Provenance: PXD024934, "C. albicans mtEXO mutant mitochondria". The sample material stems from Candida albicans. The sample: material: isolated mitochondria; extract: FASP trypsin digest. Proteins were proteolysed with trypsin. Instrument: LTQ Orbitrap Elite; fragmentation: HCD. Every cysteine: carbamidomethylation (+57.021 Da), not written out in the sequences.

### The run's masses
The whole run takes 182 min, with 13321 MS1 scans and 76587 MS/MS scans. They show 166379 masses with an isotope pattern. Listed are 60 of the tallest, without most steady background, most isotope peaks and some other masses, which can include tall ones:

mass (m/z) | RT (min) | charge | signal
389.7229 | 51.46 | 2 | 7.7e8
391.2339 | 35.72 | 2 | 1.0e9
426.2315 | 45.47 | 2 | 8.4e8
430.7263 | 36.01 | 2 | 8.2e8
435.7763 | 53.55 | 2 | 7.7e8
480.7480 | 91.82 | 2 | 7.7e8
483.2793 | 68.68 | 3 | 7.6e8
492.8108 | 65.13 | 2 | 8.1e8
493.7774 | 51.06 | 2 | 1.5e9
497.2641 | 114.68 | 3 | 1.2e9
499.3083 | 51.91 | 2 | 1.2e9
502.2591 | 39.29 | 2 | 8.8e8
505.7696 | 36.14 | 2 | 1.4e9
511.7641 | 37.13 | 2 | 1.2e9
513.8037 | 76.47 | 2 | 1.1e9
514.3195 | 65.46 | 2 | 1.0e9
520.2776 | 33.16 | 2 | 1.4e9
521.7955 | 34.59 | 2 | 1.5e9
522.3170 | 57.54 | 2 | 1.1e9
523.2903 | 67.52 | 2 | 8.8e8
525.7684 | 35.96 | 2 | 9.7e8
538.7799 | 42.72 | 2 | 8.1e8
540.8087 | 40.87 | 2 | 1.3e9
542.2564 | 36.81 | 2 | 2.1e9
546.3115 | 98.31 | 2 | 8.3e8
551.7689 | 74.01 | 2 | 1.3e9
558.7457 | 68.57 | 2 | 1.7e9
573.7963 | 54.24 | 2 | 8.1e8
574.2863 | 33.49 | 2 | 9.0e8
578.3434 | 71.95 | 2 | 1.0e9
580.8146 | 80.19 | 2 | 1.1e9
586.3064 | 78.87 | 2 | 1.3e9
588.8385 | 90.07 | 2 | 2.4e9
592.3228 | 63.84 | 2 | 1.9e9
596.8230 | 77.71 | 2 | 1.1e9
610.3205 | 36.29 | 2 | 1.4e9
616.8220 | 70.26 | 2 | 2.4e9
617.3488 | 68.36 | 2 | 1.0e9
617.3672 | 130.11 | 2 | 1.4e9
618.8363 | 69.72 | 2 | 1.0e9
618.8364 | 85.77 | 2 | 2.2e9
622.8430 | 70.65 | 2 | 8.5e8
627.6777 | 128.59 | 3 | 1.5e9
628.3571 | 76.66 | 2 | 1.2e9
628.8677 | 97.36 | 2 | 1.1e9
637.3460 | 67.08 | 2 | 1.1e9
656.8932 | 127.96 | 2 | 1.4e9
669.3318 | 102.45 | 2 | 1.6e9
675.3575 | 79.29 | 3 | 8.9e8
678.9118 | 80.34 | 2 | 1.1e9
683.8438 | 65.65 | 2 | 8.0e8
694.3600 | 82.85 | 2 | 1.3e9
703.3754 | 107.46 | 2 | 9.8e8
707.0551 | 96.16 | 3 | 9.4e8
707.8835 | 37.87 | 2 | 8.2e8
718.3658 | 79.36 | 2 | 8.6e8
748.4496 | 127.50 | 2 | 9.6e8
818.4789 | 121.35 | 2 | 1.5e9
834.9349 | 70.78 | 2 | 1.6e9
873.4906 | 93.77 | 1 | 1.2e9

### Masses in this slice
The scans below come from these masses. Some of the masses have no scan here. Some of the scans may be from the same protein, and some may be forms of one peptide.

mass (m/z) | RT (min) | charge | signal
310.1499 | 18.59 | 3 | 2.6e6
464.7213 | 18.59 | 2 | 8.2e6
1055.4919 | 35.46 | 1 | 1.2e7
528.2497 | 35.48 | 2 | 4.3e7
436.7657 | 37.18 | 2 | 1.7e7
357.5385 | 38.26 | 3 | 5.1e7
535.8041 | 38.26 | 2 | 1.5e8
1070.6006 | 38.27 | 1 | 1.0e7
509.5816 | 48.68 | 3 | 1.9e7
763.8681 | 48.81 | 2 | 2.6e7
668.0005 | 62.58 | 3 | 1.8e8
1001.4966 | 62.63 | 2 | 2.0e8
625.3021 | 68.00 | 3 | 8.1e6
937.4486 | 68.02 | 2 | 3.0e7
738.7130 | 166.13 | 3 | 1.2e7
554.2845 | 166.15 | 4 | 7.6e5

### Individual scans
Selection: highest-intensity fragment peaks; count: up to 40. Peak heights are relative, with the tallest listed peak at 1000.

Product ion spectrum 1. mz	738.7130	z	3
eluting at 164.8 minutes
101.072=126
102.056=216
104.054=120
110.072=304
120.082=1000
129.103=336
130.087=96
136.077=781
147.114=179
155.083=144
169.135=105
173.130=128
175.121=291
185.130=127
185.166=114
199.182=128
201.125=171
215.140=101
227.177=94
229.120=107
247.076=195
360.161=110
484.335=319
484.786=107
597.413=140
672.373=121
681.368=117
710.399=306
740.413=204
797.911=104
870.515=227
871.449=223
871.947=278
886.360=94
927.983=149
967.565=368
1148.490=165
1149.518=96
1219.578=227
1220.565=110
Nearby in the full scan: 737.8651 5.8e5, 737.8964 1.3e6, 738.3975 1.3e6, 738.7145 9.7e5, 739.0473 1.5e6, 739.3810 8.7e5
Sequence: MDILFEDVYVPGSEIPVLR and a sodium ion in place of a proton (+21.982 Da), position not fixed by the fragments (very likely, 90%)
From: Pyruvate dehydrogenase E1 component subunit alpha (PDA1, Q5A0Z9)
Interpreted peaks:
mz,ion
102.056,Imm-E
104.054,Imm-M
120.082,Imm-F
136.077,Imm-Y
155.083,internal-PG
175.121,y1
199.182,internal-IL-CO
201.125,internal-DI-CO
227.177,internal-IL
229.120,internal-DI
247.076,b2
360.161,b3
484.335,y4
597.413,y5
797.911,y14++
870.515,y8
871.449,y15++
871.947,y15++ 13C
886.360,b7
927.983,y16++
967.565,y9
1148.490,b9

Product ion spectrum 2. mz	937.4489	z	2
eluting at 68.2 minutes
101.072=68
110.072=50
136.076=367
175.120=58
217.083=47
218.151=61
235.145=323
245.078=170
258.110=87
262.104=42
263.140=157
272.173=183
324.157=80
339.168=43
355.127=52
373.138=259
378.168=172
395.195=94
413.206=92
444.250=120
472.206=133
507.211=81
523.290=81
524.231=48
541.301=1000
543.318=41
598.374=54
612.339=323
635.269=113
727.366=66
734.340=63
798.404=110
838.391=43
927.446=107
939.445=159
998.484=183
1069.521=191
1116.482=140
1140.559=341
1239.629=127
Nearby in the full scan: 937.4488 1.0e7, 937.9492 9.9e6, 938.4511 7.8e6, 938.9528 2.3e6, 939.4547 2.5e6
Sequence: YVDEQVAAAEADAPPEAK (near certain, 99%)
From: Pyruvate dehydrogenase E1 component subunit alpha (PDA1, Q5A0Z9)
Interpreted peaks:
mz,ion
101.072,Imm-Q
136.076,Imm-Y
217.083,internal-DE-CO
218.151,y2
235.145,a2
245.078,internal-DE
258.110,internal-EQ
263.140,b2
324.157,internal-PPE
355.127,internal-DEQ-H2O
373.138,internal-DEQ
378.168,b3
395.195,internal-APPE
444.250,y4
472.206,internal-VDEQ
507.211,b4
523.290,y5-H2O
541.301,y5
612.339,y6
635.269,b5
727.366,y7
734.340,b6
798.404,y8
927.446,y9
998.484,y10
1069.521,y11
1140.559,y12
1239.629,y13

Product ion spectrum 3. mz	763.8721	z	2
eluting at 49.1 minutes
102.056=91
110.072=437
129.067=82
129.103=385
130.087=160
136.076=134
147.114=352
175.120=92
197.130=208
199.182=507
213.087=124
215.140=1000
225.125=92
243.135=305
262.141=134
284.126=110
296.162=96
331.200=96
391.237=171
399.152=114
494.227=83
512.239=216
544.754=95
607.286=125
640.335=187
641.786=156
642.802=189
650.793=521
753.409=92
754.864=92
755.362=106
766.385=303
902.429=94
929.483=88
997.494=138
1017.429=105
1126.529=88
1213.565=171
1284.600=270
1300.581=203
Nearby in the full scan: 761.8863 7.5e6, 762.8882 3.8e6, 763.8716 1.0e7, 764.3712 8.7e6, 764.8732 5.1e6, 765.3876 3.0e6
Sequence: EIASEDEIKSYDK (near certain, 99%)
From: Pyruvate dehydrogenase E1 component subunit alpha (PDA1, Q5A0Z9)
Interpreted peaks:
mz,ion
102.056,a1
129.103,y1-H2O
130.087,y1-NH3
136.076,Imm-Y
147.114,y1
215.140,a2
225.125,b2-H2O
243.135,b2
262.141,y2
296.162,b3-H2O
494.227,y4-H2O
512.239,y4
607.286,y10++
640.335,y5
642.802,y11++
754.864,p-H2O++
755.362,p-NH3++
997.494,y8
1126.529,y9
1213.565,y10
1284.600,y11

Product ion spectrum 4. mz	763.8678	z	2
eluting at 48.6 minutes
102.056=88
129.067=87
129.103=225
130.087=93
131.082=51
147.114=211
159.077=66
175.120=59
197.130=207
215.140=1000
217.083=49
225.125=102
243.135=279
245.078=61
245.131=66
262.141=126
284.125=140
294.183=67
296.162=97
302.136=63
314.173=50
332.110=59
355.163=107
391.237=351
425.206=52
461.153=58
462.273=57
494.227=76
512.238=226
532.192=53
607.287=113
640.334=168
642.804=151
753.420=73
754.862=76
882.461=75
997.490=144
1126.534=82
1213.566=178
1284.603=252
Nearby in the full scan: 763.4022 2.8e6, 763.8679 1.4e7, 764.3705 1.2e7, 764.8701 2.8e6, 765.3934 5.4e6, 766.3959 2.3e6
The same precursor as scan 3. Shared peaks include that scan's y4, y5, y8, y9, y10, y10++, y11 and y11++.
Sequence: EIASEDEIKSYDK (near certain, 99%)
From: Pyruvate dehydrogenase E1 component subunit alpha (PDA1, Q5A0Z9)
Interpreted peaks:
mz,ion
102.056,a1
129.103,y1-H2O
130.087,y1-NH3
131.082,internal-AS-CO
147.114,y1
159.077,internal-AS
215.140,a2
217.083,internal-SE
225.125,b2-H2O
243.135,b2
245.078,internal-ED
262.141,y2
296.162,b3-H2O
314.173,b3
332.110,internal-SED
425.206,y3
461.153,internal-SEDE
494.227,y4-H2O
512.238,y4
607.287,y10++
640.334,y5
642.804,y11++
753.420,y6
754.862,p-H2O++
882.461,y7
997.490,y8
1126.534,y9
1213.566,y10
1284.603,y11

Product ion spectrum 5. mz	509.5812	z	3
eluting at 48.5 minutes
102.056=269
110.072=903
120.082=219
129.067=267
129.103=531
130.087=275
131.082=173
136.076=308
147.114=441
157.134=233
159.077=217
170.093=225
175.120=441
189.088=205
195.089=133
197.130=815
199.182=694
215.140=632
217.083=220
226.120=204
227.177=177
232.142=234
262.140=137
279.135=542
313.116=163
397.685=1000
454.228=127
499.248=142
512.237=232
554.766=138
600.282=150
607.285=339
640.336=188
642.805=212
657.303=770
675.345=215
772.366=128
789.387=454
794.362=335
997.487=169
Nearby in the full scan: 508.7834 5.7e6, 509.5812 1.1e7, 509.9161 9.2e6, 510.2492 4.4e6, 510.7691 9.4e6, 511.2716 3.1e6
Same neutral mass as scan 4, at another charge and at about the same time. Recurring here: scan 4's y1, y2, y4, y5, y8, y10++ and y11++.
Sequence: EIASEDEIKSYDK (near certain, 99%)
From: Pyruvate dehydrogenase E1 component subunit alpha (PDA1, Q5A0Z9)
Interpreted peaks:
mz,ion
102.056,a1
129.103,y1-H2O
130.087,y1-NH3
136.076,Imm-Y
147.114,y1
215.140,a2
262.140,y2
499.248,y8++
512.237,y4
554.766,y9-H2O++
607.285,y10++
640.336,y5
642.805,y11++
997.487,y8

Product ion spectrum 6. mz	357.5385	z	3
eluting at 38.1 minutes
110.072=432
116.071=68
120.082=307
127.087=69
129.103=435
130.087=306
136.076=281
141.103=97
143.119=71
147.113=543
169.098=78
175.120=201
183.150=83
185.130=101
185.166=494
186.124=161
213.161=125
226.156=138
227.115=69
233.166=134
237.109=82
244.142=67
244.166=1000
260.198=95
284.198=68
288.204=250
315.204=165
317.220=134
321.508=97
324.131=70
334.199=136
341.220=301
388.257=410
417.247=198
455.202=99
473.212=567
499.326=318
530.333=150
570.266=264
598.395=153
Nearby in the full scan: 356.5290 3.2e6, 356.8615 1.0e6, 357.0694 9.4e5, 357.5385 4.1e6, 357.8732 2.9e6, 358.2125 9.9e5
Sequence: SRNDPIAGLK (near certain, 99%)
From: Pyruvate dehydrogenase E1 component subunit alpha (PDA1, Q5A0Z9)
Interpreted peaks:
mz,ion
129.103,y1-H2O
130.087,y1-NH3
147.113,y1
227.115,b2-NH3
237.109,b4++
244.142,b2
260.198,y2
317.220,y3
388.257,y4
455.202,b4-H2O
473.212,b4
570.266,b5
598.395,y6

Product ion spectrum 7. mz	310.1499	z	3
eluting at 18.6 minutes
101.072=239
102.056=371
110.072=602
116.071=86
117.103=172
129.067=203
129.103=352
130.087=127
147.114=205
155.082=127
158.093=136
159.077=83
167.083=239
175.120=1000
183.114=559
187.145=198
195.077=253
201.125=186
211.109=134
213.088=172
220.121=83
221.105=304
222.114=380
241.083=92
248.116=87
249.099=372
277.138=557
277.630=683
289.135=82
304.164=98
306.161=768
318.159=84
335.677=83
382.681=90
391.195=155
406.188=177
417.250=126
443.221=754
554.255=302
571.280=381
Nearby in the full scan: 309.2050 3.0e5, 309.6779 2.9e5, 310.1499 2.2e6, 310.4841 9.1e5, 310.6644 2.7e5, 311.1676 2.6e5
Sequence: EEVQHMR (near certain, 99%)
From: Pyruvate dehydrogenase E1 component subunit alpha (PDA1, Q5A0Z9)
Interpreted peaks:
mz,ion
101.072,Imm-Q
102.056,a1
110.072,Imm-H
158.093,y1-NH3
175.120,y1
222.114,y3++
241.083,b2-H2O
277.630,y4-NH3++
289.135,y2-NH3
306.161,y2
335.677,y5++
391.195,y6-H2O++
443.221,y3
554.255,y4-NH3
571.280,y4

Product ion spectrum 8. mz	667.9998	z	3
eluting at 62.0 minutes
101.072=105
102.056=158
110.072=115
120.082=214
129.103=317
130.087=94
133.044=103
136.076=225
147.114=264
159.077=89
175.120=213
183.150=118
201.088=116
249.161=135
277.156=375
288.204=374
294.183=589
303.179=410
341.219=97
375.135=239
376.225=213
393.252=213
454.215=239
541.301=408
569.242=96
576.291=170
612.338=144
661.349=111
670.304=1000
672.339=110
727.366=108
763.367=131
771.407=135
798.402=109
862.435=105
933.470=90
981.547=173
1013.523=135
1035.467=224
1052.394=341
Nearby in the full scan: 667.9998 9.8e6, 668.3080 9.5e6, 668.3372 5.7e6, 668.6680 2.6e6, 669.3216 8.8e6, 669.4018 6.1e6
Against scan 2, this peptide measures about 128.09 Da heavier. The peaks in common include scan 2's y5, y6, y7 and y8. Shifted by that mass: that scan's b5 to 763.367 (b6 here), b6 to 862.435 (b7 here).
Sequence: KYVDEQVAAAEADAPPEAK (very likely, 90%)
From: Pyruvate dehydrogenase E1 component subunit alpha (PDA1, Q5A0Z9)
Interpreted peaks:
mz,ion
101.072,Imm-Q
102.056,Imm-E
129.103,y1-H2O
130.087,y1-NH3
136.076,Imm-Y
147.114,y1
541.301,y5
612.338,y6
727.366,y7
763.367,b6
798.402,y8
862.435,b7
933.470,b8

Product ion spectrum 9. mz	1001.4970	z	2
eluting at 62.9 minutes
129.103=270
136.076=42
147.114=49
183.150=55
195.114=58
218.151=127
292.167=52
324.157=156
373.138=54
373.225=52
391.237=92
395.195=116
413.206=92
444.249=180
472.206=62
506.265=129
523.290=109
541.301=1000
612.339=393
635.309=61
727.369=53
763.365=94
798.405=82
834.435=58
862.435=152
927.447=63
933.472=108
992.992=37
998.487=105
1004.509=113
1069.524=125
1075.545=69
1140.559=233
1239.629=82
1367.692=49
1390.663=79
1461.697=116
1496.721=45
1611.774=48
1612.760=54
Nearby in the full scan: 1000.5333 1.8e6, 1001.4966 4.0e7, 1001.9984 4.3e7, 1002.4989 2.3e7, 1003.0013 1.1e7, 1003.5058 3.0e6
The same neutral mass as scan 8, at another charge. The peaks in common include scan 8's b6, b7, b8, y1, y5, y6, y7 and y8.
Sequence: KYVDEQVAAAEADAPPEAK (near certain, 99%)
From: Pyruvate dehydrogenase E1 component subunit alpha (PDA1, Q5A0Z9)
Interpreted peaks:
mz,ion
129.103,y1-H2O
136.076,Imm-Y
147.114,y1
195.114,internal-PP
218.151,y2
292.167,b2
324.157,internal-PPE
373.138,internal-DEQ
373.225,b3-H2O
391.237,b3
395.195,internal-APPE
444.249,y4
472.206,internal-VDEQ
506.265,b4
523.290,y5-H2O
541.301,y5
612.339,y6
635.309,b5
727.369,y7
763.365,b6
798.405,y8
834.435,a7
862.435,b7
927.447,y9
933.472,b8
992.992,p-NH3++
998.487,y10
1004.509,b9
1069.524,y11
1075.545,b10
1140.559,y12
1239.629,y13
1367.692,y14
1390.663,b13
1461.697,b14
1496.721,y15
1611.774,y16

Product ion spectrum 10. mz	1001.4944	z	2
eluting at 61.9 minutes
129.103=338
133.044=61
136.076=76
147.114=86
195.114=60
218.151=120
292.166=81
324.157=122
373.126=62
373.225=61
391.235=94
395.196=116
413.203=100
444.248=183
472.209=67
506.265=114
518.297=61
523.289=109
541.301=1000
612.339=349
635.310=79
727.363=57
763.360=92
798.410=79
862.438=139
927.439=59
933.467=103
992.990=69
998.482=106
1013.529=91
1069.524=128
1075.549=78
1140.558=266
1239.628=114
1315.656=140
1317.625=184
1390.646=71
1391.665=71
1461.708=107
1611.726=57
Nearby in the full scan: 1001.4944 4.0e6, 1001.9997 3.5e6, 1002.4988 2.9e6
The same neutral mass as scan 8, in a different charge state and at about the same time. Recurring here: scan 8's b6, b7, b8, y1, y5, y6, y7 and y8.
Sequence: KYVDEQVAAAEADAPPEAK (near certain, 99%)
From: Pyruvate dehydrogenase E1 component subunit alpha (PDA1, Q5A0Z9)
Interpreted peaks:
mz,ion
129.103,y1-H2O
136.076,Imm-Y
147.114,y1
195.114,internal-PP
218.151,y2
292.166,b2
324.157,internal-PPE
373.225,b3-H2O
391.235,b3
395.196,internal-APPE
444.248,y4
472.209,internal-VDEQ
506.265,b4
523.289,y5-H2O
541.301,y5
612.339,y6
635.310,b5
727.363,y7
763.360,b6
798.410,y8
862.438,b7
927.439,y9
933.467,b8
992.990,p-NH3++
998.482,y10
1069.524,y11
1075.549,b10
1140.558,y12
1239.628,y13
1390.646,b13
1461.708,b14

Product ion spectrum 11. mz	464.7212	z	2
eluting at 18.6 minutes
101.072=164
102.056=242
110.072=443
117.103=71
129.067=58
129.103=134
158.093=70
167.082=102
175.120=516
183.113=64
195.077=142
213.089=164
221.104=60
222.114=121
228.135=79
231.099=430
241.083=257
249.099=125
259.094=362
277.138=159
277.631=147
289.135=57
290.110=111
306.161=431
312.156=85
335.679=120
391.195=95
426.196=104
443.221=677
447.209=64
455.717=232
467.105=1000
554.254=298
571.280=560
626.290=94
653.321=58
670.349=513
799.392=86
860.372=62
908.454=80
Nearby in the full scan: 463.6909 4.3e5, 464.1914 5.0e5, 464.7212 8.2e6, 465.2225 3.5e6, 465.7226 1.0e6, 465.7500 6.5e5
Same neutral mass as scan 7, at another charge and at about the same time. Shared peaks include that scan's y1, y2, y3, y4 and y5++.
Sequence: EEVQHMR (near certain, 99%)
From: Pyruvate dehydrogenase E1 component subunit alpha (PDA1, Q5A0Z9)
Interpreted peaks:
mz,ion
101.072,Imm-Q
102.056,a1
110.072,Imm-H
158.093,y1-NH3
175.120,y1
228.135,internal-VQ
231.099,a2
241.083,b2-H2O
259.094,b2
277.631,y4-NH3++
289.135,y2-NH3
306.161,y2
335.679,y5++
391.195,y6-H2O++
426.196,y3-NH3
443.221,y3
455.717,p-H2O++
554.254,y4-NH3
571.280,y4
653.321,y5-NH3
670.349,y5
799.392,y6

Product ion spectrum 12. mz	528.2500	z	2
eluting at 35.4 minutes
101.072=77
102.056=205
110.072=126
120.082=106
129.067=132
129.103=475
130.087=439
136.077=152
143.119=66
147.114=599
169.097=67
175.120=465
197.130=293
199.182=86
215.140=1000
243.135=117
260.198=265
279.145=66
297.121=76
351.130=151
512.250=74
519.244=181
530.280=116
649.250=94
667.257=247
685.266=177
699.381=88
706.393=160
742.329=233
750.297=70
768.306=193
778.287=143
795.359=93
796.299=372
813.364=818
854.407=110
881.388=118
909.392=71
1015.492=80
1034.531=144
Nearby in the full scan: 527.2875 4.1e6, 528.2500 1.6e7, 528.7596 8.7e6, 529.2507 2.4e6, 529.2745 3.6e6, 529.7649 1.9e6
Compared with scan 4, the neutral mass is about 471.24 Da lighter. The peaks in common include that scan's b2 and y1. Shifted by that mass: scan 4's y10 to 742.329 (y6 here), y11 to 813.364 (y7 here).
Sequence: EIASEDEIK with a sodium ion in place of a proton (+21.982 Da); the site is not settled (very likely, 90%)
From: Pyruvate dehydrogenase E1 component subunit alpha (PDA1, Q5A0Z9)
Interpreted peaks:
mz,ion
102.056,a1
129.103,y1-H2O
130.087,y1-NH3
147.114,y1
215.140,a2
243.135,b2
260.198,y2
519.244,p-H2O++
649.250,b6-H2O
667.257,b6
742.329,y6
768.306,a7
778.287,b7-H2O
795.359,y7-H2O
796.299,b7
813.364,y7
881.388,a8
909.392,b8

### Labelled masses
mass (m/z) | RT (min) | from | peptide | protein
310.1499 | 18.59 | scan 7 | EEVQHMR | PDA1
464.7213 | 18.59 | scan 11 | EEVQHMR | PDA1
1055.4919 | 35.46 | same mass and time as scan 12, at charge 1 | EIASEDEIK plus a sodium ion in place of a proton (+21.982 Da), site not determined | PDA1
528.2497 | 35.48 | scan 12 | EIASEDEIK, carrying a sodium ion in place of a proton (+21.982 Da) at an undetermined site | PDA1
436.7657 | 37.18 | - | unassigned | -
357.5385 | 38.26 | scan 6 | SRNDPIAGLK | PDA1
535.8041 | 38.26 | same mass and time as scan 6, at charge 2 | SRNDPIAGLK | PDA1
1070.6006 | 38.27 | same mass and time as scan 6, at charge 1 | SRNDPIAGLK | PDA1
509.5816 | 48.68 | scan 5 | EIASEDEIKSYDK | PDA1
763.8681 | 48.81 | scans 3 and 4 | EIASEDEIKSYDK | PDA1
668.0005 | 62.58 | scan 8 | KYVDEQVAAAEADAPPEAK | PDA1
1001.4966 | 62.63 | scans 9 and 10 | KYVDEQVAAAEADAPPEAK | PDA1
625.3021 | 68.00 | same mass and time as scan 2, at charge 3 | YVDEQVAAAEADAPPEAK | PDA1
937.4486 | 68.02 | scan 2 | YVDEQVAAAEADAPPEAK | PDA1
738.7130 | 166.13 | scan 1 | MDILFEDVYVPGSEIPVLR, carrying a sodium ion in place of a proton (+21.982 Da) at an undetermined site | PDA1
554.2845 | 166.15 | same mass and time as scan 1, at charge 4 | MDILFEDVYVPGSEIPVLR with a sodium ion in place of a proton (+21.982 Da) (unlocalised) | PDA1

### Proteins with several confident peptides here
- Scans 1, 2, 3, 4, 5, 6, 7, 8, 9, 10, 11 and 12: 7 peptides of Pyruvate dehydrogenase E1 component subunit alpha (PDA1, Q5A0Z9). These scans cover residues 305-321, 328-340 and 344-381 of its 401 residues.